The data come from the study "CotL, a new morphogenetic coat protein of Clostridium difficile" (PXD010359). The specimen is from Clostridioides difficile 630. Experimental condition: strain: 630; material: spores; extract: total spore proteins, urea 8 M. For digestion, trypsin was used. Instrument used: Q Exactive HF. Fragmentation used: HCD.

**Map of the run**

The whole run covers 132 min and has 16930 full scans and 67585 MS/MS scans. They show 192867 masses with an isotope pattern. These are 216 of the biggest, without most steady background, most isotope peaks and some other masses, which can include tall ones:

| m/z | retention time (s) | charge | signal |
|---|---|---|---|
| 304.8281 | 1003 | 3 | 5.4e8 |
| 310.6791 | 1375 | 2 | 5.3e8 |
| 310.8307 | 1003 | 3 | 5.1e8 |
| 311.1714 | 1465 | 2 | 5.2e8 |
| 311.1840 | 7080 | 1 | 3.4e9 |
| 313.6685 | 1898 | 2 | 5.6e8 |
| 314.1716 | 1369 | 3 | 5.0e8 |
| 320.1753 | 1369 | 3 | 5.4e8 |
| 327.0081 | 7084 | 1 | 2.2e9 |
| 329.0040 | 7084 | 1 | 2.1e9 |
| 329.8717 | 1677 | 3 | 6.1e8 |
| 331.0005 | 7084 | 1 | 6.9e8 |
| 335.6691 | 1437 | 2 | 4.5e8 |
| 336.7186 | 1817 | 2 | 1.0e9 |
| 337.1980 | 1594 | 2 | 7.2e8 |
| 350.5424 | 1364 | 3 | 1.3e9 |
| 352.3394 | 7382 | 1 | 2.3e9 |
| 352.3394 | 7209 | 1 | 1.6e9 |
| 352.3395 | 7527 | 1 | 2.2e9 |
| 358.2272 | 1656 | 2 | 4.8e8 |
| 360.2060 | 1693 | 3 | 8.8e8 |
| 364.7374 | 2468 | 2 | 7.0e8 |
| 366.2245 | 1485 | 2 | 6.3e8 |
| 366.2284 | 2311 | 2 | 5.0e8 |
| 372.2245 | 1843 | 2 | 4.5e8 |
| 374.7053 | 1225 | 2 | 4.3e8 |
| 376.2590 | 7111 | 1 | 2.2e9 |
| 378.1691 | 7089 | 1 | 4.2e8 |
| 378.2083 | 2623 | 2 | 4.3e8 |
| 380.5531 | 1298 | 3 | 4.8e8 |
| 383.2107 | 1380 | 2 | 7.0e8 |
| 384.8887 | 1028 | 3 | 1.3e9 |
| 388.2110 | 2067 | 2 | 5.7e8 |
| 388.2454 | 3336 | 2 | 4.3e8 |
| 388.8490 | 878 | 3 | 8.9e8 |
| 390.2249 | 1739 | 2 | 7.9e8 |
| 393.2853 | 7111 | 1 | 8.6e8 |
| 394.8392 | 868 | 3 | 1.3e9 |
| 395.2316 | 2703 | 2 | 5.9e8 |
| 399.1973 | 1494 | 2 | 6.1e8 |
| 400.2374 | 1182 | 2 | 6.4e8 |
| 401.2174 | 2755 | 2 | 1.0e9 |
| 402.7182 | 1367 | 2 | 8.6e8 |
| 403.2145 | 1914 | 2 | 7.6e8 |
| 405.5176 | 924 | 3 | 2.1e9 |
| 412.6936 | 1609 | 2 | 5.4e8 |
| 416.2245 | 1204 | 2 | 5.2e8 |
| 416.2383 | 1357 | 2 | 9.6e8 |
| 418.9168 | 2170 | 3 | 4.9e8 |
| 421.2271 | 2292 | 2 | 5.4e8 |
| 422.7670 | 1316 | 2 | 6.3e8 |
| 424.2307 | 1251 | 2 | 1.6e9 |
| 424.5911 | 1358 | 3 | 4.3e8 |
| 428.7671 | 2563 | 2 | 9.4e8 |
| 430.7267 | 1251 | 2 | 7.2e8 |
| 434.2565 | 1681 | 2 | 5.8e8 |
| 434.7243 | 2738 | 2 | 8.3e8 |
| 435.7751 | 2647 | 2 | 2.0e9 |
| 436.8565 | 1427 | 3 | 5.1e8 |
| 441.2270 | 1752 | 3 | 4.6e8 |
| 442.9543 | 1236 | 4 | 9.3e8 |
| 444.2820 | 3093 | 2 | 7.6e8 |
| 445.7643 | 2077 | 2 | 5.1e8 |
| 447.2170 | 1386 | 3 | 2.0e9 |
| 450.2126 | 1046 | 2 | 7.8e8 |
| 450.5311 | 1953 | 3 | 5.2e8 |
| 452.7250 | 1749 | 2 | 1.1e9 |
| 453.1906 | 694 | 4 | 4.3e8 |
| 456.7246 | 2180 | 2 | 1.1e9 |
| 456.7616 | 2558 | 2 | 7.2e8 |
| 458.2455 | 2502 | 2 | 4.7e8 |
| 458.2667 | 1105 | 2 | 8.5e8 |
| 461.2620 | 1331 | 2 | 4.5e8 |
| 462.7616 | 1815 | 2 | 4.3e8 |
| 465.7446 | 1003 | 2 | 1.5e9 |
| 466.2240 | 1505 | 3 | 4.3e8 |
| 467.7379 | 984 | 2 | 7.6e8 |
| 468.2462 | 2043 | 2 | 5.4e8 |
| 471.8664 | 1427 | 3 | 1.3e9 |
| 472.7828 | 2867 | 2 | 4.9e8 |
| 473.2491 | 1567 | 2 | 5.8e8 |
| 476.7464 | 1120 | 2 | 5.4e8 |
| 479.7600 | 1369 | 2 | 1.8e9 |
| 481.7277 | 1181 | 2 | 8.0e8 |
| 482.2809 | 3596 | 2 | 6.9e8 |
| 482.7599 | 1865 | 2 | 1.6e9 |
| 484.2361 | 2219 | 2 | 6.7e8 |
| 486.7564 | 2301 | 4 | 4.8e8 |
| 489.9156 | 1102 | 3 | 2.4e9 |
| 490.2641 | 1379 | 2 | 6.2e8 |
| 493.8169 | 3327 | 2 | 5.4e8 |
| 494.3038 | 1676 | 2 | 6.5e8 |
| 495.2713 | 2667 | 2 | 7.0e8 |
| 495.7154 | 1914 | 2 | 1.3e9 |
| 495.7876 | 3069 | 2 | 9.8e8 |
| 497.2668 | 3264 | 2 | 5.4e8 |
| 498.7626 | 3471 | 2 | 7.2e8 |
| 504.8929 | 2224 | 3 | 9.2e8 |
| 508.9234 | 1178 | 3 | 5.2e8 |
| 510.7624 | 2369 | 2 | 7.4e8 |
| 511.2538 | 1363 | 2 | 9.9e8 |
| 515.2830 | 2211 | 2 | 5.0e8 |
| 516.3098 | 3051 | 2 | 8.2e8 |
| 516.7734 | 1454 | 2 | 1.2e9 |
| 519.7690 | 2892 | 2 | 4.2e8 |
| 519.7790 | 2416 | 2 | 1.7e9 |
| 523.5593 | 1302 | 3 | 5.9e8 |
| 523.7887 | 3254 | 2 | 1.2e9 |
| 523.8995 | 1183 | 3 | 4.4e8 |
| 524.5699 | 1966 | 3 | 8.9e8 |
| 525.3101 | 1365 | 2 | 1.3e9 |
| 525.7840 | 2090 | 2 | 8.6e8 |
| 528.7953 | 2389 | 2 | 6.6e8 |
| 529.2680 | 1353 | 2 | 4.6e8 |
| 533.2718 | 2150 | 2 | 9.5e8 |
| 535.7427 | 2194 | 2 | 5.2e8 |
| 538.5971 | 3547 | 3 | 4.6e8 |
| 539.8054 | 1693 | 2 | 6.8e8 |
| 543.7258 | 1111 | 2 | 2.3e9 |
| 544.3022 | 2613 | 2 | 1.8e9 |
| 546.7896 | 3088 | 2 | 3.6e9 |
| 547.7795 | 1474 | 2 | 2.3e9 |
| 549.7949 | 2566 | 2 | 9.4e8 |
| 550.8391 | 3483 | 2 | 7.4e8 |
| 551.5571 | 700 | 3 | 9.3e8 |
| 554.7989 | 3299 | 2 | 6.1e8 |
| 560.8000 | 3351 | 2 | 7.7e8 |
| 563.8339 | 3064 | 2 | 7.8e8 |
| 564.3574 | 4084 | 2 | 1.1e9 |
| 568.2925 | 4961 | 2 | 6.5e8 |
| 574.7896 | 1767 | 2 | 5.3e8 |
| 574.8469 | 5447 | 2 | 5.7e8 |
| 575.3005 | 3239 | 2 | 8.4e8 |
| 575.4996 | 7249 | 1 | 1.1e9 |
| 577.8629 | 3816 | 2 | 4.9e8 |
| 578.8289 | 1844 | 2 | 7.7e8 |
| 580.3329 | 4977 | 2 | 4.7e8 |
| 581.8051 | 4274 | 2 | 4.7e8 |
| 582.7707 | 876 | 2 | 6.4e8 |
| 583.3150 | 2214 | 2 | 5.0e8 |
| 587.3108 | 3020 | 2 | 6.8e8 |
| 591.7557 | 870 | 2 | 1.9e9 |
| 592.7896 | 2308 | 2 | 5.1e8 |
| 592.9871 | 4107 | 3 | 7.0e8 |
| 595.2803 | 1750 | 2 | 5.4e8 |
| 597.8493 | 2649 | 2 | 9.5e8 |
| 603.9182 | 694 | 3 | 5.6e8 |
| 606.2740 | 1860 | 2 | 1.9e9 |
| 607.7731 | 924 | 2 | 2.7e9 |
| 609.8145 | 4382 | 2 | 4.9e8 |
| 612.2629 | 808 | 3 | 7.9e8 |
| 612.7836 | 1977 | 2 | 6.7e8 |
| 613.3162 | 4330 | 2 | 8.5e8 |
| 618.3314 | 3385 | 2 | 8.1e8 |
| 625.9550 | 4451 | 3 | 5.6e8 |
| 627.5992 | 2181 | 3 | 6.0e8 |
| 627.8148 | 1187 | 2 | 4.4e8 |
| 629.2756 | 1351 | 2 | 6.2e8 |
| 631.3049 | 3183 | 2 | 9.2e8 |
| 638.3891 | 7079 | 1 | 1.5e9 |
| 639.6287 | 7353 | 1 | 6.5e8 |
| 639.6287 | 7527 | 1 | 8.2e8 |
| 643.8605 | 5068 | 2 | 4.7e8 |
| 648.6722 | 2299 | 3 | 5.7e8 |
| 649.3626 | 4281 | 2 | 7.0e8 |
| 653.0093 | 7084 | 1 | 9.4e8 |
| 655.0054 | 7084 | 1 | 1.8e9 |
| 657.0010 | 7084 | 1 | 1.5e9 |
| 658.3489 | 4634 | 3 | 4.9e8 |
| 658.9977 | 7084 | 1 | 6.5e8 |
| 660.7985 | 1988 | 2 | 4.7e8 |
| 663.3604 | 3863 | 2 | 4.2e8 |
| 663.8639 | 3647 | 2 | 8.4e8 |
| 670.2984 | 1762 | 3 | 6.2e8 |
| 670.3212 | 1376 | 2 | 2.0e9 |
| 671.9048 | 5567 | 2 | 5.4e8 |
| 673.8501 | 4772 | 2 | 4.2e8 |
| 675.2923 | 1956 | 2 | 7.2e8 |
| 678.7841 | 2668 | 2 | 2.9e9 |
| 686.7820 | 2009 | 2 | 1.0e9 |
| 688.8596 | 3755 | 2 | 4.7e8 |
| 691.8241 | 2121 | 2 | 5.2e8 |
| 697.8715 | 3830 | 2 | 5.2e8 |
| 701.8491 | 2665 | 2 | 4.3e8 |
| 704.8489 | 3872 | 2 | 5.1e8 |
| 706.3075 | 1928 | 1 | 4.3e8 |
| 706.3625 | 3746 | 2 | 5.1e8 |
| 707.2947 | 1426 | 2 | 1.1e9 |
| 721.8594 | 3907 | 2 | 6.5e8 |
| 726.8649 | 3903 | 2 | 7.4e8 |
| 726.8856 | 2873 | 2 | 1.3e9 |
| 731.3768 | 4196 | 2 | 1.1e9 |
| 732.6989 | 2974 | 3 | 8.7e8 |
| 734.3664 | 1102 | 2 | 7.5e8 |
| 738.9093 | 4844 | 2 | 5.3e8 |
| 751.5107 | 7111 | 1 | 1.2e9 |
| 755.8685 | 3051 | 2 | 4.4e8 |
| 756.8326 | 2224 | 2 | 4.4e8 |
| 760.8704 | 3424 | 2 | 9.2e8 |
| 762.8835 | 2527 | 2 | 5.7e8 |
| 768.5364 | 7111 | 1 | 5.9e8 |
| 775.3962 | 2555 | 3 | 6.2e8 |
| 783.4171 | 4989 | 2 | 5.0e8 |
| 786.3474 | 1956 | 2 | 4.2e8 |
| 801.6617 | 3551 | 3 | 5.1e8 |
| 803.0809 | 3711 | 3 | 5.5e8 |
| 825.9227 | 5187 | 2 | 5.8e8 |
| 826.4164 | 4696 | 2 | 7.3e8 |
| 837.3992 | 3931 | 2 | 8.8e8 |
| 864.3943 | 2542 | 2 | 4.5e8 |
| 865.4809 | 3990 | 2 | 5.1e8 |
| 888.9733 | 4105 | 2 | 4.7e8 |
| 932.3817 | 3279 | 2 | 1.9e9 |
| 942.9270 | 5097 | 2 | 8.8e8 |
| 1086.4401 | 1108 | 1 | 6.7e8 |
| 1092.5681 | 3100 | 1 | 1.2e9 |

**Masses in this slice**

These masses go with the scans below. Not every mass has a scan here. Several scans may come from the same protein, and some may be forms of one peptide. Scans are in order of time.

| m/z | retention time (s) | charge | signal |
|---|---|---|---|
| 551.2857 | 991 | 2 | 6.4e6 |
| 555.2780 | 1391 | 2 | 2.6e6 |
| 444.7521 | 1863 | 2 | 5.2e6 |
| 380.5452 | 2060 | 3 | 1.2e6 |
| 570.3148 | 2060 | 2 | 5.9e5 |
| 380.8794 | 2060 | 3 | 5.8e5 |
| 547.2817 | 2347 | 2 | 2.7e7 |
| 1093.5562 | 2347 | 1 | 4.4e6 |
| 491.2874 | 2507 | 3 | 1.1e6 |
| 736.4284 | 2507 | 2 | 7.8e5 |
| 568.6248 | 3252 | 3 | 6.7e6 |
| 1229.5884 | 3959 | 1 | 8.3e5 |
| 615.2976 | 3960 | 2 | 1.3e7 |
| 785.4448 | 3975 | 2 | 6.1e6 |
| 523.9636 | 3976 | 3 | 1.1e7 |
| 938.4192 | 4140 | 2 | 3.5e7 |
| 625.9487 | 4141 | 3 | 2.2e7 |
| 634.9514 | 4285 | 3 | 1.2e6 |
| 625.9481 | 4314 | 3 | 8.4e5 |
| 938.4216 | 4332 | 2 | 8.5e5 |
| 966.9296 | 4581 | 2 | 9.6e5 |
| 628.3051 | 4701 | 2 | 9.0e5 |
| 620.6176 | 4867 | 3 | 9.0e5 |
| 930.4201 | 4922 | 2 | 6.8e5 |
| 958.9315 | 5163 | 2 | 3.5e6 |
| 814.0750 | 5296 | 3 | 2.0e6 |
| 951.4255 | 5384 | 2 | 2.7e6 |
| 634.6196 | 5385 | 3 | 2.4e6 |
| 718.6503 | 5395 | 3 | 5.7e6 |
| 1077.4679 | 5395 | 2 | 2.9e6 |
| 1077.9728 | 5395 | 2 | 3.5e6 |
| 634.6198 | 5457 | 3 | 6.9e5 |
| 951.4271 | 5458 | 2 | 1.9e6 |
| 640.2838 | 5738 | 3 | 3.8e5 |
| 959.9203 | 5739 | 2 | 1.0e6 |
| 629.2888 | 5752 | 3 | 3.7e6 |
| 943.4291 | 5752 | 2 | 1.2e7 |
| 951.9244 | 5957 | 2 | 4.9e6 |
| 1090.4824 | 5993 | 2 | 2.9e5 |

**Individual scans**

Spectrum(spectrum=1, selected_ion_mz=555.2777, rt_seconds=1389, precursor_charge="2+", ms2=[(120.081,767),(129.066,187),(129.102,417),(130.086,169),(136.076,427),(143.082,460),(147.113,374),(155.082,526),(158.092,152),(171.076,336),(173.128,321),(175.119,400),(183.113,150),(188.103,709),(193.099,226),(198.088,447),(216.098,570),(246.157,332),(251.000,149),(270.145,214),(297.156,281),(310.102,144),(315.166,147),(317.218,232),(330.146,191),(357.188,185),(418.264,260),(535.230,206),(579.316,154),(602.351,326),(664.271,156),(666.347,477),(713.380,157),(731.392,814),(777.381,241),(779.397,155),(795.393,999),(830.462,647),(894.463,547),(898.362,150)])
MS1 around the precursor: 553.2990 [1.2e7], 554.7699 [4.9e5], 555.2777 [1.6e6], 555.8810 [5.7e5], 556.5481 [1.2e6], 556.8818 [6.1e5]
ID: NTVETM[Oxidation]TGLK (confidence 0.99)
Source protein: Asp23/Gls24 family envelope stress response protein (CD630_12000, Q18B62)
Peak identities:
- y1-H2O, 129.102
- y1-NH3, 130.086
- y1, 147.113
- a2, 188.103
- b2-H2O, 198.088
- b2, 216.098
- b3-H2O, 297.156
- b3, 315.166
- y3, 317.218
- y4, 418.264
- y6-CH4SO, 602.351
- y6, 666.347
- y7-CH4SO, 731.392
- y7-H2O, 777.381
- y7, 795.393
- y8-CH4SO, 830.462
- y8, 894.463

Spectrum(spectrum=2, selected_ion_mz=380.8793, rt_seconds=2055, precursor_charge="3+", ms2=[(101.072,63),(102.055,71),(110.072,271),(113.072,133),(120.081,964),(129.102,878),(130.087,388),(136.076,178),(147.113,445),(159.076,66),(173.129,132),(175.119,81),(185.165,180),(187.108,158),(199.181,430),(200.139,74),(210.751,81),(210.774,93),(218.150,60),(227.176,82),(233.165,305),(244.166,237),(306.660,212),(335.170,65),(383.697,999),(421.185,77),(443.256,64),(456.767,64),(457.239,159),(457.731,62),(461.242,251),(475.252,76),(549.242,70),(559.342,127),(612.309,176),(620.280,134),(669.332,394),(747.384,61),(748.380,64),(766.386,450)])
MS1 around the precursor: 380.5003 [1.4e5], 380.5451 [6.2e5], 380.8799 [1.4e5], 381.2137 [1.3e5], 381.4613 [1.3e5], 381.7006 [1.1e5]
ID: ILFPGHEQAK picked at isotope +1 (confidence 0.99)
Source protein: Rna-binding protein, yhby family (CD630_11650, Q18B26)
Peak identities:
- immonium Q, 101.072
- immonium E, 102.055
- immonium H, 110.072
- immonium F, 120.081
- y1-H2O, 129.102
- y1-NH3, 130.087
- y1, 147.113
- a2, 199.181
- y2-H2O, 200.139
- y2, 218.150
- b2, 227.176
- y5^2, 306.660
- y6^2, 335.170
- y7^2, 383.697
- int PGHE, 421.185
- y4-H2O, 457.239
- y4, 475.252
- int PGHEQ, 549.242
- y5, 612.309
- int PGHEQA, 620.280
- y6, 669.332
- y7-H2O, 748.380
- y7, 766.386

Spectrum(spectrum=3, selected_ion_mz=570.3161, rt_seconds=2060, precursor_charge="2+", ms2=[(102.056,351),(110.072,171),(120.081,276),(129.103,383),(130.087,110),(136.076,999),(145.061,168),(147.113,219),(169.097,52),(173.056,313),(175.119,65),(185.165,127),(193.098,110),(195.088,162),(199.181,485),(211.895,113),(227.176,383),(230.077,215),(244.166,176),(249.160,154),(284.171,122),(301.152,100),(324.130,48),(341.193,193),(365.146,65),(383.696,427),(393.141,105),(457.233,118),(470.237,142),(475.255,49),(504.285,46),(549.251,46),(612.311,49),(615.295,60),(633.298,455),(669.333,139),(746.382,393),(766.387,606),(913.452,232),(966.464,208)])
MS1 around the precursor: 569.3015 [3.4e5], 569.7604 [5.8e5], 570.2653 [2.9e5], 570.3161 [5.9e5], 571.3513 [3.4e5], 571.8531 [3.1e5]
ID: ILFPGHEQAK (confidence 0.95)
Source protein: Rna-binding protein, yhby family (CD630_11650, Q18B26)
Peak identities:
- immonium E, 102.056
- immonium H, 110.072
- immonium F, 120.081
- y1-H2O, 129.103
- y1-NH3, 130.087
- y1, 147.113
- a2, 199.181
- b2, 227.176
- int GHE, 324.130
- y7^2, 383.696
- y8^2, 457.233
- y4, 475.255
- y5, 612.311
- y6, 669.333
- y7, 766.387
- y8, 913.452

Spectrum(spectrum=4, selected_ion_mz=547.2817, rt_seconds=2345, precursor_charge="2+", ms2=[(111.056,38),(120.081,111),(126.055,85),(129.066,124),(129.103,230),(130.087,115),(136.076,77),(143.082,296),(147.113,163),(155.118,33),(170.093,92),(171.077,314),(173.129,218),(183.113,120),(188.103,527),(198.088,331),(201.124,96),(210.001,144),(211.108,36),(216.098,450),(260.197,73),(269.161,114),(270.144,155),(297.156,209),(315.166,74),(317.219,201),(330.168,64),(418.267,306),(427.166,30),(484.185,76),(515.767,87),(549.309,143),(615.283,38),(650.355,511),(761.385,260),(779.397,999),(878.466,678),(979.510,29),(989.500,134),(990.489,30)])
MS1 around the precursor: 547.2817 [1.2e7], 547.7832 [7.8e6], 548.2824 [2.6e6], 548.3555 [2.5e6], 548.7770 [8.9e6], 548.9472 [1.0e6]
Against scan 1, the neutral mass is about 15.99 Da lighter. Shared peaks include scan 1's b2, b3, y1, y3 and y4. Shifted by that mass: that scan's y6 to 650.355, y7 to 779.397, y8 to 878.466.
ID: NTVETMTGLK (confidence 0.99)
Source protein: Asp23/Gls24 family envelope stress response protein (CD630_12000, Q18B62)
Peak identities:
- y1-H2O, 129.103
- y1-NH3, 130.087
- y1, 147.113
- int TV-CO, 173.129
- int TV-H2O, 183.113
- a2, 188.103
- b2-H2O, 198.088
- int TV, 201.124
- b2, 216.098
- y2, 260.197
- b3-H2O, 297.156
- b3, 315.166
- y3, 317.219
- int TVE, 330.168
- y4, 418.267
- y5, 549.309
- y6, 650.355
- y7-H2O, 761.385
- y7, 779.397
- y8, 878.466
- y9, 979.510

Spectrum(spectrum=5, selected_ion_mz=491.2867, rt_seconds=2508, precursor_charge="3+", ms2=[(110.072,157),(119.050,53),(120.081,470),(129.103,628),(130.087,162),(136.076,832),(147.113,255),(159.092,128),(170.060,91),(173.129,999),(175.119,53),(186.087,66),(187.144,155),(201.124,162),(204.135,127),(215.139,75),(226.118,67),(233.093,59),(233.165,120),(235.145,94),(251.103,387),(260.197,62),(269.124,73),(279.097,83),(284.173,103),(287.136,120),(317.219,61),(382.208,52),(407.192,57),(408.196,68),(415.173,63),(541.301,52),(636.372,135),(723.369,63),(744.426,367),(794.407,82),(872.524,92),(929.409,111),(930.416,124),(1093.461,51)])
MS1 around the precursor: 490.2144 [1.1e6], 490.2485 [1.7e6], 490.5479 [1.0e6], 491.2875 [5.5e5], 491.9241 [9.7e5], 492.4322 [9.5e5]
ID: SLANTLKPTTQIGK (confidence 0.90)
Source protein: Rna-binding protein, yhby family (CD630_11650, Q18B26)
Peak identities:
- y1-H2O, 129.103
- y1-NH3, 130.087
- y1, 147.113
- a2, 173.129
- b2, 201.124
- y2, 204.135
- int ANT-H2O, 269.124
- int ANT, 287.136
- y3, 317.219
- int PTTQI, 541.301
- y12^2, 636.372
- y7, 744.426
- y8, 872.524

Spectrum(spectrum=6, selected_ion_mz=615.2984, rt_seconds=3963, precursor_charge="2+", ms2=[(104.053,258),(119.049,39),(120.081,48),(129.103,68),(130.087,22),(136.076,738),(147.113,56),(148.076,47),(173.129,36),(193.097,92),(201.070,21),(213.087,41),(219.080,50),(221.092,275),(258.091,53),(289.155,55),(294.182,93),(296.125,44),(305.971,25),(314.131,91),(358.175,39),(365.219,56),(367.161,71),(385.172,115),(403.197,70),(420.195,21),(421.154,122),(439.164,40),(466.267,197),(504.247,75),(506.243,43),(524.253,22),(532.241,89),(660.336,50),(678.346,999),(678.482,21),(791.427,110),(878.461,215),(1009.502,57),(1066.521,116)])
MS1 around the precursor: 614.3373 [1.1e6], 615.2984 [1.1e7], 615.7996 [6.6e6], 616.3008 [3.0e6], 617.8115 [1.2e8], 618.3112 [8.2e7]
ID: YGMSIPDTAFK (confidence 0.99)
Source protein: Asp23/Gls24 family envelope stress response protein (CD630_12000, Q18B62)
Peak identities:
- immonium M, 104.053
- immonium F, 120.081
- y1-H2O, 129.103
- y1-NH3, 130.087
- immonium Y, 136.076
- y1, 147.113
- a2, 193.097
- int MS-H2O, 201.070
- int PD, 213.087
- int MS, 219.080
- b2, 221.092
- y2, 294.182
- y3, 365.219
- int PDTA, 385.172
- b4-H2O, 421.154
- b4, 439.164
- y4, 466.267
- int PDTAF, 532.241
- y6-H2O, 660.336
- y6, 678.346
- y7, 791.427
- y8, 878.461
- y9, 1009.502
- y10, 1066.521

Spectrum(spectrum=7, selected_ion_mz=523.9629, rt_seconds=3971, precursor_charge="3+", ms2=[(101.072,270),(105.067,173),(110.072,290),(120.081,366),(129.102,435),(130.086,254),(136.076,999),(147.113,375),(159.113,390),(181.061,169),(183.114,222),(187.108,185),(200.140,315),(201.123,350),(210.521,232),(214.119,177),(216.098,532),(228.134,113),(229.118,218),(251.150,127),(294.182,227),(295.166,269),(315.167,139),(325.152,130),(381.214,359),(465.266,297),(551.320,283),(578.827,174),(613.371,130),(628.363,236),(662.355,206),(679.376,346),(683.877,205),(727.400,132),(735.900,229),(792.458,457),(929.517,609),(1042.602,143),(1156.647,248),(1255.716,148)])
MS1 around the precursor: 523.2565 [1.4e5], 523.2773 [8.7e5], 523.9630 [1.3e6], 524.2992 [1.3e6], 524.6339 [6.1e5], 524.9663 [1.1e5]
ID: VSQVNIHIQGISFK (confidence 0.99)
Source protein: Asp23/Gls24 family envelope stress response protein (CD630_12000, Q18B62)
Peak identities:
- immonium Q, 101.072
- immonium H, 110.072
- immonium F, 120.081
- y1-H2O, 129.102
- y1-NH3, 130.086
- y1, 147.113
- a2, 159.113
- int IS-H2O, 183.114
- b2, 187.108
- int QV-CO, 200.140
- int IS, 201.123
- int VN, 214.119
- int SQ, 216.098
- int QV, 228.134
- int IH, 251.150
- y2, 294.182
- b3, 315.167
- y3, 381.214
- y8^2, 465.266
- y5, 551.320
- y10^2, 578.827
- y11^2, 628.363
- y6-NH3, 662.355
- y6, 679.376
- y12-NH3^2, 683.877
- y13-NH3^2, 727.400
- y13^2, 735.900
- y7, 792.458
- y8, 929.517
- y9, 1042.602
- y10, 1156.647
- y11, 1255.716

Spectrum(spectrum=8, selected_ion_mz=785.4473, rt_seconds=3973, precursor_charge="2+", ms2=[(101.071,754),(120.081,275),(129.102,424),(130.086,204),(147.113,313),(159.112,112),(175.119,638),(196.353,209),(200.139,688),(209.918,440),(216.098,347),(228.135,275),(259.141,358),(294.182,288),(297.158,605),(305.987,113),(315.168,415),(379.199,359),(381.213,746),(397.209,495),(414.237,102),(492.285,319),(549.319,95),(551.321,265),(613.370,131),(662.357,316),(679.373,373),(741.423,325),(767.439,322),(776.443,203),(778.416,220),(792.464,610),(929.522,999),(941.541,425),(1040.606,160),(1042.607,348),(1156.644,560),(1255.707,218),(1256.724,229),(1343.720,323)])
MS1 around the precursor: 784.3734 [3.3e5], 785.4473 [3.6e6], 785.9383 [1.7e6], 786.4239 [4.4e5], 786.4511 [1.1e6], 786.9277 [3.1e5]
The same neutral mass as scan 7, at another charge and at about the same time. Recurring here: scan 7's y3, y5, y6, y7, y8, y9, y10 and y11.
ID: VSQVNIHIQGISFK (confidence 0.90)
Source protein: Asp23/Gls24 family envelope stress response protein (CD630_12000, Q18B62)
Peak identities:
- immonium Q, 101.071
- immonium F, 120.081
- y1-H2O, 129.102
- y1-NH3, 130.086
- y1, 147.113
- a2, 159.112
- int SQ, 216.098
- y2, 294.182
- b3-H2O, 297.158
- b3, 315.168
- y3, 381.213
- b4-NH3, 397.209
- b4, 414.237
- y5, 551.321
- y6-NH3, 662.357
- y6, 679.373
- prec-H2O^2, 776.443
- b7, 778.416
- y7, 792.464
- y8, 929.522
- y9, 1042.607
- y10, 1156.644
- y11, 1255.707
Apparently also in the isolation window: NISSEVSQLAIQGPK (2+), giving b2 228.135, y6 613.370, y9 941.541, y10 1040.606, y13 1343.720

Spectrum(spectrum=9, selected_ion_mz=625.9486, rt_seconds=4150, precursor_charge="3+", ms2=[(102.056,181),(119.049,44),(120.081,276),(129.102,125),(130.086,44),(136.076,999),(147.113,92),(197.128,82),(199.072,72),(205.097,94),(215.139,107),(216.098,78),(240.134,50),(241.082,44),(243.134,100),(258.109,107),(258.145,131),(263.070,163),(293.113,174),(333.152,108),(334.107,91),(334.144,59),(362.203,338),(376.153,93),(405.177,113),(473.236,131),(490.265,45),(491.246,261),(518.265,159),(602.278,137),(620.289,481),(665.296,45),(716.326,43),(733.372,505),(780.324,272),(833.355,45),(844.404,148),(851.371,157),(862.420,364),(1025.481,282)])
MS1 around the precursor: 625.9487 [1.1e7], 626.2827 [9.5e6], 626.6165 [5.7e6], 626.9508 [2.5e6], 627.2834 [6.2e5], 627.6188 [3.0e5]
ID: FGEALM[Oxidation]DAYELEESQK (confidence 0.99)
Source protein: Spore coat protein, manganese catalase (cotD, Q181Y5)
Peak identities:
- immonium E, 102.056
- immonium F, 120.081
- y1-H2O, 129.102
- y1-NH3, 130.086
- immonium Y, 136.076
- y1, 147.113
- b2, 205.097
- int EL-CO, 215.139
- int SQ, 216.098
- int EL, 243.134
- int GEA, 258.109
- y2-NH3, 258.145
- int M[Oxidation]D, 263.070
- int YE, 293.113
- int M[Oxidation]DA, 334.107
- y3, 362.203
- int LM[Oxidation]D, 376.153
- b4, 405.177
- y4-H2O, 473.236
- a5, 490.265
- y4, 491.246
- b5, 518.265
- y5-H2O, 602.278
- y5, 620.289
- b6, 665.296
- b7-CH4SO, 716.326
- y6, 733.372
- b7, 780.324
- b8-H2O, 833.355
- y7-H2O, 844.404
- y7, 862.420
- y8, 1025.481

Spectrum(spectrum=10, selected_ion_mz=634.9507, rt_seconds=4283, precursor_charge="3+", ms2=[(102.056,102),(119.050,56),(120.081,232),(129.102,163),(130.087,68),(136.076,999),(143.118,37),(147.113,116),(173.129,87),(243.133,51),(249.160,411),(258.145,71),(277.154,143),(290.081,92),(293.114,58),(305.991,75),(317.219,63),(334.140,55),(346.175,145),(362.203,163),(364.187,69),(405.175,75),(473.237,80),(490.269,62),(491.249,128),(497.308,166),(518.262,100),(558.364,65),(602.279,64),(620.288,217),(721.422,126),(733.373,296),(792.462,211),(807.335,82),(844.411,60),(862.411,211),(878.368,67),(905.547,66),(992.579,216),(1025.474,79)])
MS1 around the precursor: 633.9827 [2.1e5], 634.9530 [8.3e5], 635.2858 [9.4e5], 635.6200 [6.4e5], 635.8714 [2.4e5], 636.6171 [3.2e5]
ID: unidentified

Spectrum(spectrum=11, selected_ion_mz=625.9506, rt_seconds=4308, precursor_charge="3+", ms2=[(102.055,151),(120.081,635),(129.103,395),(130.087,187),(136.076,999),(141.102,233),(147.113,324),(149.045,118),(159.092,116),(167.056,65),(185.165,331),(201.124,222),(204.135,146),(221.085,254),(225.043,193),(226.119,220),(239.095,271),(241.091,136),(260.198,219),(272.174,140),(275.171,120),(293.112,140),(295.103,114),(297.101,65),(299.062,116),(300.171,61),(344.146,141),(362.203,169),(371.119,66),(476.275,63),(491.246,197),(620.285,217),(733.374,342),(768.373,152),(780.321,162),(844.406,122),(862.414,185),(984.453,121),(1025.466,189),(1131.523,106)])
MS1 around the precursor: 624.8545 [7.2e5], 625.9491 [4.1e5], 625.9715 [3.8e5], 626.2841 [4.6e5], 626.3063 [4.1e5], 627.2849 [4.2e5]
The same precursor as scan 9, but 3 min later. The peaks in common include scan 9's b7, y1, y3, y4, y5, y6, y7 and y8.
ID: FGEALM[Oxidation]DAYELEESQK (confidence 0.99)
Source protein: Spore coat protein, manganese catalase (cotD, Q181Y5)
Peak identities:
- immonium E, 102.055
- immonium F, 120.081
- y1-H2O, 129.103
- y1-NH3, 130.087
- immonium Y, 136.076
- y1, 147.113
- y2, 275.171
- int YE, 293.112
- y3, 362.203
- y4, 491.246
- y5, 620.285
- y6, 733.374
- b7, 780.321
- y7-H2O, 844.406
- y7, 862.414
- y8, 1025.466

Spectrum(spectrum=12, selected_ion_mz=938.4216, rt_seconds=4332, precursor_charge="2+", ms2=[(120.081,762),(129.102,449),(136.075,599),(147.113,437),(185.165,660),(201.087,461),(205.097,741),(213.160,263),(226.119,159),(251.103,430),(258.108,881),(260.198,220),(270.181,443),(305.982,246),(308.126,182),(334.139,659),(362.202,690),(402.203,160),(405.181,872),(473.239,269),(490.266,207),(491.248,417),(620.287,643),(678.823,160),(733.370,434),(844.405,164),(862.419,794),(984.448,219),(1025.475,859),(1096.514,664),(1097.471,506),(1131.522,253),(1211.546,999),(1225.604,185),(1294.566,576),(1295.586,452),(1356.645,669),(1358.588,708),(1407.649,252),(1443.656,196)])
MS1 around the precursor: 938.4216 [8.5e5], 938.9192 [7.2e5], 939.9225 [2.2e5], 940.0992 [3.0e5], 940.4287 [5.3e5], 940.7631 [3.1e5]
Same neutral mass as scan 11, at another charge and at about the same time. The peaks in common include scan 11's y1, y3, y4, y5, y6, y7 and y8.
ID: FGEALM[Oxidation]DAYELEESQK (confidence 0.99)
Source protein: Spore coat protein, manganese catalase (cotD, Q181Y5)
Peak identities:
- immonium F, 120.081
- y1-H2O, 129.102
- immonium Y, 136.075
- y1, 147.113
- int EA, 201.087
- b2, 205.097
- int GEA, 258.108
- b3, 334.139
- y3, 362.202
- b4, 405.181
- y4-H2O, 473.239
- y4, 491.248
- y5, 620.287
- y6, 733.370
- y7-H2O, 844.405
- y7, 862.419
- y8, 1025.475
- y9, 1096.514
- y10, 1211.546
- y11, 1358.588
Apparently also in the isolation window: VLGYSPQFSEYETDIK (2+), giving b2 213.160, y2 260.198, b3 270.181, y8 984.448, y9 1131.522, y12 1443.656

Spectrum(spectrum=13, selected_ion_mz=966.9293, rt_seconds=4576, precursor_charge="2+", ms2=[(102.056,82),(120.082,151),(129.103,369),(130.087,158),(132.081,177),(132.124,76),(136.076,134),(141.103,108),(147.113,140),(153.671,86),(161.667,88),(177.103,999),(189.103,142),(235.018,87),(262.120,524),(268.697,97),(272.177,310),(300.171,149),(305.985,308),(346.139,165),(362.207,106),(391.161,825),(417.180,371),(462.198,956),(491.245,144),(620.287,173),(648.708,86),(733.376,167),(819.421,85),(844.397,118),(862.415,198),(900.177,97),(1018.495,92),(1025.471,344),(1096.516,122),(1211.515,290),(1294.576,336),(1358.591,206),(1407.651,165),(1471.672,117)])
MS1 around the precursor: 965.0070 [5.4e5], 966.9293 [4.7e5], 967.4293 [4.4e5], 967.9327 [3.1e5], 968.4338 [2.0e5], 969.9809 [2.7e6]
Compared with scan 11, this peptide measures about 57.01 Da heavier. Shared peaks include that scan's y1, y3, y4, y5, y6, y7 and y8.
ID: [Carbamidomethyl]-FGEALM[Oxidation]DAYELEESQK (confidence 0.75)
Source protein: Spore coat protein, manganese catalase (cotD, Q181Y5), if the peptide is right
Peak identities:
- immonium E, 102.056
- immonium F, 120.082
- y1-H2O, 129.103
- y1-NH3, 130.087
- immonium Y, 136.076
- y1, 147.113
- a1, 177.103
- b2, 262.120
- y3, 362.207
- b3, 391.161
- b4, 462.198
- y4, 491.245
- y5, 620.287
- y6, 733.376
- y7-H2O, 844.397
- y7, 862.415
- y8, 1025.471
- y9, 1096.516
- y11-CH4SO, 1294.576
- y11, 1358.591
- y12, 1471.672

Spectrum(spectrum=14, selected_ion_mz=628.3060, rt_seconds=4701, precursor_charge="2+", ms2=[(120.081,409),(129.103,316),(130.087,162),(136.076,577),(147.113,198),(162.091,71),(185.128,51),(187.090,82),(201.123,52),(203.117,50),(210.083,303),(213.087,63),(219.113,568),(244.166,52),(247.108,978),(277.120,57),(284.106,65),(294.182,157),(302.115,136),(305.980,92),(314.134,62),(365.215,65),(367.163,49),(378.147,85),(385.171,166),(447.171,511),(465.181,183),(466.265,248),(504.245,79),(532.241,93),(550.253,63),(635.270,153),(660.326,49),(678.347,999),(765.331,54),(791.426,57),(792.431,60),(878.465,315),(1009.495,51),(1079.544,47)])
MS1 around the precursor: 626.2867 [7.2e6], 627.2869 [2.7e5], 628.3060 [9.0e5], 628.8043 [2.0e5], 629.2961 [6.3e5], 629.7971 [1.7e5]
Compared with scan 6, this peptide measures about 26.02 Da heavier. Recurring here: scan 6's y1, y2, y3, y4, y6, y7, y8 and y9. Shifted by that mass: scan 6's b2 to 247.108, b4 to 465.181.
ID: [Delta:H(2)C(2)]-YGMSIPDTAFK (confidence 0.90)
Source protein: Asp23/Gls24 family envelope stress response protein (CD630_12000, Q18B62)
Peak identities:
- immonium F, 120.081
- y1-H2O, 129.103
- y1-NH3, 130.087
- immonium Y, 136.076
- y1, 147.113
- a1, 162.091
- int SI, 201.123
- int PD, 213.087
- a2, 219.113
- b2, 247.108
- y2, 294.182
- int PDT, 314.134
- y3, 365.215
- b3, 378.147
- int PDTA, 385.171
- b4-H2O, 447.171
- b4, 465.181
- y4, 466.265
- int PDTAF, 532.241
- y6-H2O, 660.326
- y6, 678.347
- y7, 791.426
- y8, 878.465
- y9, 1009.495

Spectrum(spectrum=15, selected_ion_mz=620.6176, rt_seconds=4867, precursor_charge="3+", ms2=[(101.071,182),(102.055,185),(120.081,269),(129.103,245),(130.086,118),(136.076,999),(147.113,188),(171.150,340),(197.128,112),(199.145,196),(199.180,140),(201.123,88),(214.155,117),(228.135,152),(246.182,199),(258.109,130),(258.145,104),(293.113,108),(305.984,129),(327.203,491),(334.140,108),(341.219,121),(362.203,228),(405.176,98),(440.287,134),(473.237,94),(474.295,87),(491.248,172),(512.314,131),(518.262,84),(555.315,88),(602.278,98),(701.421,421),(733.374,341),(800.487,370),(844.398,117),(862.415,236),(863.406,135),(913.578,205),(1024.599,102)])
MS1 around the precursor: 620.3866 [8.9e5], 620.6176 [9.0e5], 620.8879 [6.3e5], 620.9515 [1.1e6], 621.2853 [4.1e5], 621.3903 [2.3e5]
Relative to scan 9, the neutral mass is about 15.99 Da lighter. Shared peaks include that scan's b4, b5, y1, y3, y4, y6 and y7.
ID: FGEALMDAYELEESQK (confidence 0.99)
Source protein: Spore coat protein, manganese catalase (cotD, Q181Y5)
Peak identities:
- immonium Q, 101.071
- immonium E, 102.055
- immonium F, 120.081
- y1-H2O, 129.103
- y1-NH3, 130.086
- immonium Y, 136.076
- y1, 147.113
- int GEA, 258.109
- y2-NH3, 258.145
- int YE, 293.113
- b3, 334.140
- y3, 362.203
- b4, 405.176
- y4-H2O, 473.237
- y4, 491.248
- b5, 518.262
- y5-H2O, 602.278
- y6, 733.374
- y7-H2O, 844.398
- y7, 862.415
Apparently also in the isolation window: VVQIVGAVLDVK (2+), giving b2 199.145, y2 246.182, b3 327.203, b4 440.287, y4 474.295, y7 701.421, y8 800.487, y9 913.578

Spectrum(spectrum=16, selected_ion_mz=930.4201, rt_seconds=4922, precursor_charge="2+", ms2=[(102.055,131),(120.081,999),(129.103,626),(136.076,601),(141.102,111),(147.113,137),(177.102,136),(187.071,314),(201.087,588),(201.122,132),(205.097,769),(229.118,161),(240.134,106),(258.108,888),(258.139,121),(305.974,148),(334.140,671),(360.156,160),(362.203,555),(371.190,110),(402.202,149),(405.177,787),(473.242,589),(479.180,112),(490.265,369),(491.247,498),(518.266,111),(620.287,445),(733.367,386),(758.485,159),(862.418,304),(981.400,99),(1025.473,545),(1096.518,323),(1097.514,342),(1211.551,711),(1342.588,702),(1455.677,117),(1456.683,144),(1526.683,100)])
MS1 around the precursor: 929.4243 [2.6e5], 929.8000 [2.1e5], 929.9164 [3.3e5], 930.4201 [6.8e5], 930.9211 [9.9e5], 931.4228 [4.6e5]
The same neutral mass as scan 15, at another charge. The peaks in common include that scan's b3, b4, b5, y1, y3, y4, y6 and y7.
ID: FGEALMDAYELEESQK (confidence 0.99)
Source protein: Spore coat protein, manganese catalase (cotD, Q181Y5)
Peak identities:
- immonium E, 102.055
- immonium F, 120.081
- y1-H2O, 129.103
- immonium Y, 136.076
- y1, 147.113
- a2, 177.102
- int GE, 187.071
- int EA, 201.087
- b2, 205.097
- int GEA, 258.108
- b3, 334.140
- int LMD, 360.156
- y3, 362.203
- int GEAL, 371.190
- b4, 405.177
- y4-H2O, 473.242
- int DAYE, 479.180
- a5, 490.265
- y4, 491.247
- b5, 518.266
- y5, 620.287
- y6, 733.367
- y7, 862.418
- y8, 1025.473
- y9, 1096.518
- y9 M+1, 1097.514
- y10, 1211.551
- y11, 1342.588
- y12, 1455.677
- y12 M+1, 1456.683
- y13, 1526.683

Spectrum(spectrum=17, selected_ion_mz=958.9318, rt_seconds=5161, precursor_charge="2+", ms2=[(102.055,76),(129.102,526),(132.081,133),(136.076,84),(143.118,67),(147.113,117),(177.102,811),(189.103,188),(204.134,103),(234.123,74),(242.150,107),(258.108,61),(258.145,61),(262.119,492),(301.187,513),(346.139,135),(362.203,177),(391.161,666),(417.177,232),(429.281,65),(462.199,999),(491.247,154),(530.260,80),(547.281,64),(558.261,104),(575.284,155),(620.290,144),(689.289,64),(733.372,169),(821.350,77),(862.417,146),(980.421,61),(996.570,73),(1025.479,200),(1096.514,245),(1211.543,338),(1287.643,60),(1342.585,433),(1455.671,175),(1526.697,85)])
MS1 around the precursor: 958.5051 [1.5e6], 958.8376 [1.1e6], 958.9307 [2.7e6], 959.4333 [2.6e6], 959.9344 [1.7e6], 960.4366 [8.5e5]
Relative to scan 15, the neutral mass is about 57.02 Da heavier. The peaks in common include that scan's y1, y3, y4, y6 and y7. Shifted by that mass: scan 15's b3 to 391.161, b4 to 462.199, b5 to 575.284.
ID: [Carbamidomethyl]-FGEALMDAYELEESQK (confidence 0.70)
Source protein: Spore coat protein, manganese catalase (cotD, Q181Y5), if the peptide is right
Peak identities:
- immonium E, 102.055
- y1-H2O, 129.102
- immonium Y, 136.076
- y1, 147.113
- a1, 177.102
- a2, 234.123
- int GEA, 258.108
- y2-NH3, 258.145
- b2, 262.119
- y3, 362.203
- b3, 391.161
- b4, 462.199
- y4, 491.247
- b5, 575.284
- y5, 620.290
- y6, 733.372
- b7, 821.350
- y7, 862.417
- y8, 1025.479
- y9, 1096.514
- y10, 1211.543
- y11, 1342.585
- y12, 1455.671
- y13, 1526.697

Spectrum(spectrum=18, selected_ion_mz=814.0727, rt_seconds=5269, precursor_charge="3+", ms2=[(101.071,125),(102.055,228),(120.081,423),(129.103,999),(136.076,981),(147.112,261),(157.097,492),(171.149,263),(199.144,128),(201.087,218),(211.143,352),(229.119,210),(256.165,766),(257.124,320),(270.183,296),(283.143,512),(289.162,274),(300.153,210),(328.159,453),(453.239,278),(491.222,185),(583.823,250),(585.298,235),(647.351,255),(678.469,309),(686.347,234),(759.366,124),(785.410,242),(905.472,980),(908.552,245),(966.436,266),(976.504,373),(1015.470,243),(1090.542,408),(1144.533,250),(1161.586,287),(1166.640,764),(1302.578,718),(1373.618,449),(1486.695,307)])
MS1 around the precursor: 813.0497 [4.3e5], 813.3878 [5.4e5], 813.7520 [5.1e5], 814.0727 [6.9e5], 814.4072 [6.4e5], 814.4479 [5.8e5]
ID: no confident match

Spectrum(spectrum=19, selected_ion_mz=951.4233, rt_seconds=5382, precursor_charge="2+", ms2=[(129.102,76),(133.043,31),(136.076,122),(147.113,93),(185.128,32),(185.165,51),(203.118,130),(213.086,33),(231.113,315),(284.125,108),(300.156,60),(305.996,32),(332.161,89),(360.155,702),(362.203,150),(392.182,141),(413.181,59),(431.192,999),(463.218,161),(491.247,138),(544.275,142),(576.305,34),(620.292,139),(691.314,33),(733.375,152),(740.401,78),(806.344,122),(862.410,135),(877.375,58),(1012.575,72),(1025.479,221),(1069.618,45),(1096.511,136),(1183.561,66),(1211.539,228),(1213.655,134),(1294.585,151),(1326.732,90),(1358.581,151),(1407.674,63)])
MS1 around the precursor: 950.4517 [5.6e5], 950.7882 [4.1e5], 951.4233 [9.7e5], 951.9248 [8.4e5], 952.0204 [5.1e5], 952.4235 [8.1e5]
Relative to scan 11, this peptide measures about 26.00 Da heavier. Recurring here: scan 11's y1, y3, y4, y5, y6, y7 and y8.
ID: [Delta:H(2)C(2)]-FGEALM[Oxidation]DAYELEESQK (confidence 0.85)
Source protein: Spore coat protein, manganese catalase (cotD, Q181Y5)
Peak identities:
- y1-H2O, 129.102
- immonium Y, 136.076
- y1, 147.113
- int AL, 185.128
- a2, 203.118
- b2, 231.113
- a3, 332.161
- b3, 360.155
- y3, 362.203
- b4-H2O, 413.181
- b4, 431.192
- y4, 491.247
- b5, 544.275
- y5, 620.292
- b6, 691.314
- y6, 733.375
- b7, 806.344
- y7, 862.410
- b8, 877.375
- y8, 1025.479
- y9, 1096.511
- y10, 1211.539
- y11-CH4SO, 1294.585
- y11, 1358.581

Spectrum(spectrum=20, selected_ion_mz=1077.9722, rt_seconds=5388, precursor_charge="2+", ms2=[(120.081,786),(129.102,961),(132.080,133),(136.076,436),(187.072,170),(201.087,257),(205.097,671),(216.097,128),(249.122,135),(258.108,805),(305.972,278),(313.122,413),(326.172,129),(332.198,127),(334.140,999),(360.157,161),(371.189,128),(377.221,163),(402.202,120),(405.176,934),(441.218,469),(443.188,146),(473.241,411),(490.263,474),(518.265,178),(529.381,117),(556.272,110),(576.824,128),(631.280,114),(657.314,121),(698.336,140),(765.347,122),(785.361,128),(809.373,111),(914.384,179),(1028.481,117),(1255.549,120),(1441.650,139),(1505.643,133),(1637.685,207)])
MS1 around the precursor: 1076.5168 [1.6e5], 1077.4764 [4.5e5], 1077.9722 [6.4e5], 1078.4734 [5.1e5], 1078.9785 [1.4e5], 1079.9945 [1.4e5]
ID: FGEALMDAYELEESQKM[Oxidation]F picked at isotope +1 (confidence 0.99)
Source protein: Spore coat protein, manganese catalase (cotD, Q181Y5)
Peak identities:
- immonium F, 120.081
- immonium Y, 136.076
- int GE, 187.072
- int EA, 201.087
- b2, 205.097
- int SQ, 216.097
- y2-CH4SO, 249.122
- int GEA, 258.108
- y2, 313.122
- b3, 334.140
- int LMD, 360.157
- int GEAL, 371.189
- y3-CH4SO, 377.221
- b4, 405.176
- y3, 441.218
- a5, 490.263
- b5, 518.265
- y6, 785.361
- y7, 914.384
- y12-CH4SO, 1441.650
- y12, 1505.643

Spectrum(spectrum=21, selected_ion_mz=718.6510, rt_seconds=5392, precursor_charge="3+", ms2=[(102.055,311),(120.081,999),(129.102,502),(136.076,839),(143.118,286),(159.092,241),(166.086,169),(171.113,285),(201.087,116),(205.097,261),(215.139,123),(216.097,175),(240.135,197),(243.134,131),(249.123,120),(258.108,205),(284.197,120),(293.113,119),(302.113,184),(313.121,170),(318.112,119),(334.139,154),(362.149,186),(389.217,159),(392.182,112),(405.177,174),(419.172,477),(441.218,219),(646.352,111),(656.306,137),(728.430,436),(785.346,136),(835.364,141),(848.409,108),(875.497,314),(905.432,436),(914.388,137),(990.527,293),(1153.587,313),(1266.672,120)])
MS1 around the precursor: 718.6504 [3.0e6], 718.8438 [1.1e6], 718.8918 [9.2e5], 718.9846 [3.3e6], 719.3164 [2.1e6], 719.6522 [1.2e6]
Against scan 12, the neutral mass is about 278.10 Da heavier. Recurring here: scan 12's b2, b3 and b4.
ID: FGEALMDAYELEESQKM[Oxidation]F (confidence 0.99)
Source protein: Spore coat protein, manganese catalase (cotD, Q181Y5)
Peak identities:
- immonium E, 102.055
- immonium F, 120.081
- immonium Y, 136.076
- y1, 166.086
- b2, 205.097
- y2-CH4SO, 249.123
- int GEA, 258.108
- y2, 313.121
- int MDA, 318.112
- b3, 334.139
- b4, 405.177
- y3, 441.218
- y5, 656.306
- y6, 785.346
- b8, 835.364
- y7, 914.388

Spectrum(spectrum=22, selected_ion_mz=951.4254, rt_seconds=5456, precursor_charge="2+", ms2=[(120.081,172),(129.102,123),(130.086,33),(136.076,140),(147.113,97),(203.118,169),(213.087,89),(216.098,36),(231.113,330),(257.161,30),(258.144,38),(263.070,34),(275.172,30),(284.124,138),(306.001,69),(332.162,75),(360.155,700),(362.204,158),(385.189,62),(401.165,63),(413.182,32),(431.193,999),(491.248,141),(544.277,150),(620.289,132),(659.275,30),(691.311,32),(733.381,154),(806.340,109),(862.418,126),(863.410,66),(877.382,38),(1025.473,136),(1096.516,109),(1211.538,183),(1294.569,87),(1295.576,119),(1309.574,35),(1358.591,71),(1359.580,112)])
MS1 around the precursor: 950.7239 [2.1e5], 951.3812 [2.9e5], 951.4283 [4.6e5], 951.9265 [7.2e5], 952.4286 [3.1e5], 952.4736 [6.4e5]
Same precursor as scan 19. Recurring here: scan 19's y4, y5, y6, y7, y8, y9, y10 and y11.
ID: [Delta:H(2)C(2)]-FGEALM[Oxidation]DAYELEESQK (confidence 0.90)
Source protein: Spore coat protein, manganese catalase (cotD, Q181Y5)
Peak identities:
- immonium F, 120.081
- y1-H2O, 129.102
- y1-NH3, 130.086
- immonium Y, 136.076
- y1, 147.113
- a2, 203.118
- int SQ, 216.098
- b2, 231.113
- y2-H2O, 257.161
- y2-NH3, 258.144
- int M[Oxidation]D, 263.070
- y2, 275.172
- a3, 332.162
- b3, 360.155
- y3, 362.204
- b4-H2O, 413.182
- b4, 431.193
- y4, 491.248
- b5, 544.277
- y5, 620.289
- b6, 691.311
- y6, 733.381
- b7, 806.340
- y7, 862.418
- b8, 877.382
- y8, 1025.473
- y9, 1096.516
- y10, 1211.538
- y11, 1358.591

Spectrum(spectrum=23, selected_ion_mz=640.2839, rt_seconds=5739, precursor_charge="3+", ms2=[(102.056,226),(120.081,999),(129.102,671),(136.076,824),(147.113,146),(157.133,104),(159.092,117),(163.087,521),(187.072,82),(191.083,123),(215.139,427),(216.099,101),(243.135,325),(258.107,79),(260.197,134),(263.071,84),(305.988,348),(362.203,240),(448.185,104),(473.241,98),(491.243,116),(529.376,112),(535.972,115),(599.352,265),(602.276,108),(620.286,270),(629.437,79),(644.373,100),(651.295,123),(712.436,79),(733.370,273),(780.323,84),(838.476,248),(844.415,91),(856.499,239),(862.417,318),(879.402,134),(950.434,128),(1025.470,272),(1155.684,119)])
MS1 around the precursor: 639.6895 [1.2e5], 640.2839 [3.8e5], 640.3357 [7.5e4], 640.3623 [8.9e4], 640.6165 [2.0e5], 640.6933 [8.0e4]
Compared with scan 11, the neutral mass is about 43.00 Da heavier. Recurring here: that scan's y1, y3, y4, y5, y6, y7 and y8.
ID: [Carbamyl]-FGEALM[Oxidation]DAYELEESQK (confidence 0.85)
Source protein: Spore coat protein, manganese catalase (cotD, Q181Y5)
Peak identities:
- immonium E, 102.056
- immonium F, 120.081
- y1-H2O, 129.102
- immonium Y, 136.076
- y1, 147.113
- a1, 163.087
- int GE, 187.072
- b1, 191.083
- int EL-CO, 215.139
- int SQ, 216.099
- int EL, 243.135
- int GEA, 258.107
- int M[Oxidation]D, 263.071
- y3, 362.203
- b4, 448.185
- y4-H2O, 473.241
- y4, 491.243
- y5-H2O, 602.276
- y5, 620.286
- y6, 733.370
- y7-H2O, 844.415
- y7, 862.417
- y8, 1025.470

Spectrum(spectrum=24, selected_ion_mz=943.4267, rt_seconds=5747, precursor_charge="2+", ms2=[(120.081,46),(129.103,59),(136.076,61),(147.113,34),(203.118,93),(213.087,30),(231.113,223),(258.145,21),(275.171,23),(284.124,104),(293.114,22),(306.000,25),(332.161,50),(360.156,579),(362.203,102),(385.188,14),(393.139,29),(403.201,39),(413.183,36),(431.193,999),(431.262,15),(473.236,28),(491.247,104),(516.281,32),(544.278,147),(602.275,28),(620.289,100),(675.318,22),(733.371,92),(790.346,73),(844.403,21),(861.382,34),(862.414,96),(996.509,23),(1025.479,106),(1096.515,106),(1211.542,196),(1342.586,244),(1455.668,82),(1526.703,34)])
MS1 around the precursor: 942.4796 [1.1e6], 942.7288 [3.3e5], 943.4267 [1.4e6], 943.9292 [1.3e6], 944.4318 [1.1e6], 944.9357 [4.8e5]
Against scan 19, the neutral mass is about 15.99 Da lighter. Shared peaks include scan 19's y3, y4, y5, y6, y7, y8, y9 and y10. Shifted by that mass: that scan's b6 to 675.318, b7 to 790.346, b8 to 861.382, y11 to 1342.586.
ID: [Delta:H(2)C(2)]-FGEALMDAYELEESQK (confidence 0.90)
Source protein: Spore coat protein, manganese catalase (cotD, Q181Y5)
Peak identities:
- immonium F, 120.081
- y1-H2O, 129.103
- immonium Y, 136.076
- y1, 147.113
- a2, 203.118
- b2, 231.113
- y2-NH3, 258.145
- y2, 275.171
- int YE, 293.114
- a3, 332.161
- b3, 360.156
- y3, 362.203
- a4, 403.201
- b4-H2O, 413.183
- b4, 431.193
- y4-H2O, 473.236
- y4, 491.247
- a5, 516.281
- b5, 544.278
- y5-H2O, 602.275
- y5, 620.289
- b6, 675.318
- y6, 733.371
- b7, 790.346
- y7-H2O, 844.403
- b8, 861.382
- y7, 862.414
- y8, 1025.479
- y9, 1096.515
- y10, 1211.542
- y11, 1342.586
- y12, 1455.668
- y13, 1526.703

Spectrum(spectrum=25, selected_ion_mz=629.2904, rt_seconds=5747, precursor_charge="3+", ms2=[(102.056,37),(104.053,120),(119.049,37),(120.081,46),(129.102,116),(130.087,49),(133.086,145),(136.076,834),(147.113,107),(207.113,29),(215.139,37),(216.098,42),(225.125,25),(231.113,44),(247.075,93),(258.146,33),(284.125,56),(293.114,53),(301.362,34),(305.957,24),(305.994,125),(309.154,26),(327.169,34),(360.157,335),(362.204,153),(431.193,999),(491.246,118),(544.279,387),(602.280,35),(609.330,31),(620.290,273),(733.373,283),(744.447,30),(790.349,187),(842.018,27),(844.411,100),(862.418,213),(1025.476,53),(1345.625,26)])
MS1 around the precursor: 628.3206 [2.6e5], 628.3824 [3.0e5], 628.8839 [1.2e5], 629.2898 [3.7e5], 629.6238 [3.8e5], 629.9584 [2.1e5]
Same neutral mass as scan 24, at another charge and at about the same time. Recurring here: scan 24's b7, y1, y3, y4, y5, y6, y7 and y8.
ID: [Delta:H(2)C(2)]-FGEALMDAYELEESQK (confidence 0.90)
Source protein: Spore coat protein, manganese catalase (cotD, Q181Y5)
Peak identities:
- immonium E, 102.056
- immonium M, 104.053
- immonium F, 120.081
- y1-H2O, 129.102
- y1-NH3, 130.087
- immonium Y, 136.076
- y1, 147.113
- int SQ, 216.098
- b2, 231.113
- int MD, 247.075
- y2-NH3, 258.146
- int YE, 293.114
- b3, 360.157
- y3, 362.204
- b4, 431.193
- y4, 491.246
- b5, 544.279
- y5-H2O, 602.280
- y5, 620.290
- y6, 733.373
- b7, 790.349
- y7-H2O, 844.411
- y7, 862.418
- y8, 1025.476

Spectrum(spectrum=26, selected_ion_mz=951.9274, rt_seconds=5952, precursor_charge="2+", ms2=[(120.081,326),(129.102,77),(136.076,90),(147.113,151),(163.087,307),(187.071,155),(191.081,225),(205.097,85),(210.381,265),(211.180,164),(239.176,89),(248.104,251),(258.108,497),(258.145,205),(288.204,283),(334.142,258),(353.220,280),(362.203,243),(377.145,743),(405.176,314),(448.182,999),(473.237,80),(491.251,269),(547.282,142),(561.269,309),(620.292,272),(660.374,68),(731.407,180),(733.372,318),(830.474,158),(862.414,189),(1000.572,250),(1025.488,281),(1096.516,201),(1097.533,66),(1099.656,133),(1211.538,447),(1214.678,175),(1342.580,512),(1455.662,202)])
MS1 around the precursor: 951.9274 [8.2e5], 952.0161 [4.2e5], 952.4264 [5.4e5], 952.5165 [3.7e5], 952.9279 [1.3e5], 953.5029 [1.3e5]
Relative to scan 23, this peptide measures about 15.99 Da lighter. Shared peaks include scan 23's b4, y1, y3, y4, y5, y6, y7 and y8.
ID: [Carbamyl]-FGEALMDAYELEESQK (confidence 0.85)
Source protein: Spore coat protein, manganese catalase (cotD, Q181Y5)
Peak identities:
- immonium F, 120.081
- y1-H2O, 129.102
- immonium Y, 136.076
- y1, 147.113
- a1, 163.087
- int GE, 187.071
- b1, 191.081
- b2, 248.104
- int GEA, 258.108
- y2-NH3, 258.145
- y3, 362.203
- b3, 377.145
- b4, 448.182
- y4-H2O, 473.237
- y4, 491.251
- b5, 561.269
- y5, 620.292
- y6, 733.372
- y7, 862.414
- y8, 1025.488
- y9, 1096.516
- y10, 1211.538
- y11, 1342.580
- y12, 1455.662

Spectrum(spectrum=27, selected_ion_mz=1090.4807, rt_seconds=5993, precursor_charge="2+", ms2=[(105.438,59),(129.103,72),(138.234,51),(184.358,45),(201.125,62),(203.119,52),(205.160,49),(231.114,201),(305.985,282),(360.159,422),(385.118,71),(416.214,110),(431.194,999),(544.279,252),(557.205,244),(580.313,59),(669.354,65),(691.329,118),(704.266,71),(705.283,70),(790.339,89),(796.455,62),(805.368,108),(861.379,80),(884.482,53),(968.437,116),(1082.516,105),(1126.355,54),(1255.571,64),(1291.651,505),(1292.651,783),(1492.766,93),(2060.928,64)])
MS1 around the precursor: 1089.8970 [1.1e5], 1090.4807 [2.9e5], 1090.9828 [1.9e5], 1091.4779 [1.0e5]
ID: [Delta:H(2)C(2)]-FGEALMDAYELEESQKM[Oxidation]F (confidence 0.40)
Source protein: Spore coat protein, manganese catalase (cotD, Q181Y5), if the peptide is right
Peak identities:
- a2, 203.119
- b2, 231.114
- b3, 360.159
- b4, 431.194
- b5, 544.279
- b7, 790.339
- b8, 861.379

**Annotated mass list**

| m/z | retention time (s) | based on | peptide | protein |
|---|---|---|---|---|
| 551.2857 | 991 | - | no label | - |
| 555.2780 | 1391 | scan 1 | NTVETM[Oxidation]TGLK | Asp23/Gls24 family envelope stress response protein (Q18B62) |
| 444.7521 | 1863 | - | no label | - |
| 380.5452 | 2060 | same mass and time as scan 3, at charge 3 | ILFPGHEQAK | Rna-binding protein, yhby family (Q18B26) |
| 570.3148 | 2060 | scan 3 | ILFPGHEQAK | Rna-binding protein, yhby family (Q18B26) |
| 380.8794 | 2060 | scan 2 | ILFPGHEQAK picked at isotope +1 | Rna-binding protein, yhby family (Q18B26) |
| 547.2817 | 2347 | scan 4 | NTVETMTGLK | Asp23/Gls24 family envelope stress response protein (Q18B62) |
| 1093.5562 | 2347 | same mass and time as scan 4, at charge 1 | NTVETMTGLK | Asp23/Gls24 family envelope stress response protein (Q18B62) |
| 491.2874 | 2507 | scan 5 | SLANTLKPTTQIGK | Rna-binding protein, yhby family (Q18B26) |
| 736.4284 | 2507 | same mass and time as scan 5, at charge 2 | SLANTLKPTTQIGK | Rna-binding protein, yhby family (Q18B26) |
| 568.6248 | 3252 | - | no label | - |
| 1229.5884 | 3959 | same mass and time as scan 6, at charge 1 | YGMSIPDTAFK | Asp23/Gls24 family envelope stress response protein (Q18B62) |
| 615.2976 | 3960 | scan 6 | YGMSIPDTAFK | Asp23/Gls24 family envelope stress response protein (Q18B62) |
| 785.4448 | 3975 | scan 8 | VSQVNIHIQGISFK | Asp23/Gls24 family envelope stress response protein (Q18B62) |
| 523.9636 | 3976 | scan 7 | VSQVNIHIQGISFK | Asp23/Gls24 family envelope stress response protein (Q18B62) |
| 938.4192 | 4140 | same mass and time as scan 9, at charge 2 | FGEALM[Oxidation]DAYELEESQK | cotD |
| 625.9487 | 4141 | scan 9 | FGEALM[Oxidation]DAYELEESQK | cotD |
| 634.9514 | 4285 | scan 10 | no label | - |
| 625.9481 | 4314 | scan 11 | FGEALM[Oxidation]DAYELEESQK | cotD |
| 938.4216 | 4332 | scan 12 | FGEALM[Oxidation]DAYELEESQK | cotD |
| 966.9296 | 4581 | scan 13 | [Carbamidomethyl]-FGEALM[Oxidation]DAYELEESQK (uncertain) | cotD, if the peptide is right |
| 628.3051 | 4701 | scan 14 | [Delta:H(2)C(2)]-YGMSIPDTAFK | Asp23/Gls24 family envelope stress response protein (Q18B62) |
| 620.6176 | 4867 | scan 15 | FGEALMDAYELEESQK | cotD |
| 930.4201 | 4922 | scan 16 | FGEALMDAYELEESQK | cotD |
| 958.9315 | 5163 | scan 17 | [Carbamidomethyl]-FGEALMDAYELEESQK (uncertain) | cotD, if the peptide is right |
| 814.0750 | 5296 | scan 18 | no label | - |
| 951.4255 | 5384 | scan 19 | [Delta:H(2)C(2)]-FGEALM[Oxidation]DAYELEESQK | cotD |
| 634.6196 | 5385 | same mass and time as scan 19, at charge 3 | [Delta:H(2)C(2)]-FGEALM[Oxidation]DAYELEESQK | cotD |
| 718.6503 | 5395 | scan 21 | FGEALMDAYELEESQKM[Oxidation]F | cotD |
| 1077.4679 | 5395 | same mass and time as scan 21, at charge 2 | FGEALMDAYELEESQKM[Oxidation]F | cotD |
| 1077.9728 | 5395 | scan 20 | FGEALMDAYELEESQKM[Oxidation]F picked at isotope +1 | cotD |
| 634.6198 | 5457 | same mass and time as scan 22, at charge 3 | [Delta:H(2)C(2)]-FGEALM[Oxidation]DAYELEESQK | cotD |
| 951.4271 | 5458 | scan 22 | [Delta:H(2)C(2)]-FGEALM[Oxidation]DAYELEESQK | cotD |
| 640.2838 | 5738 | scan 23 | [Carbamyl]-FGEALM[Oxidation]DAYELEESQK | cotD |
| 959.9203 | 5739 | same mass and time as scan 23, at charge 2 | [Carbamyl]-FGEALM[Oxidation]DAYELEESQK | cotD |
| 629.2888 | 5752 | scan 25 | [Delta:H(2)C(2)]-FGEALMDAYELEESQK | cotD |
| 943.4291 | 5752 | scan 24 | [Delta:H(2)C(2)]-FGEALMDAYELEESQK | cotD |
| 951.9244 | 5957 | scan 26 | [Carbamyl]-FGEALMDAYELEESQK | cotD |
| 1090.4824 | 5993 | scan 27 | [Delta:H(2)C(2)]-FGEALMDAYELEESQKM[Oxidation]F (only a guess) | cotD, if the peptide is right |

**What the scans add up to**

- Scans 1, 4, 6, 7, 8 and 14: 3 peptides of Asp23/Gls24 family envelope stress response protein (CD630_12000, Q18B62). These scans cover residues 65-75 and 82-105 of its 120 residues.
- Scans 2, 3 and 5: 2 peptides of Rna-binding protein, yhby family (CD630_11650, Q18B26). These scans cover residues 12-25 and 93-102 of its 122 residues.
- Scans 9, 11, 12, 15, 16, 19, 20, 21, 22, 23, 24, 25 and 26: 2 peptides of Spore coat protein, manganese catalase (cotD, Q181Y5). These scans cover residues 173-190 of its 190 residues. Scans 13, 17 and 27 may belong here too.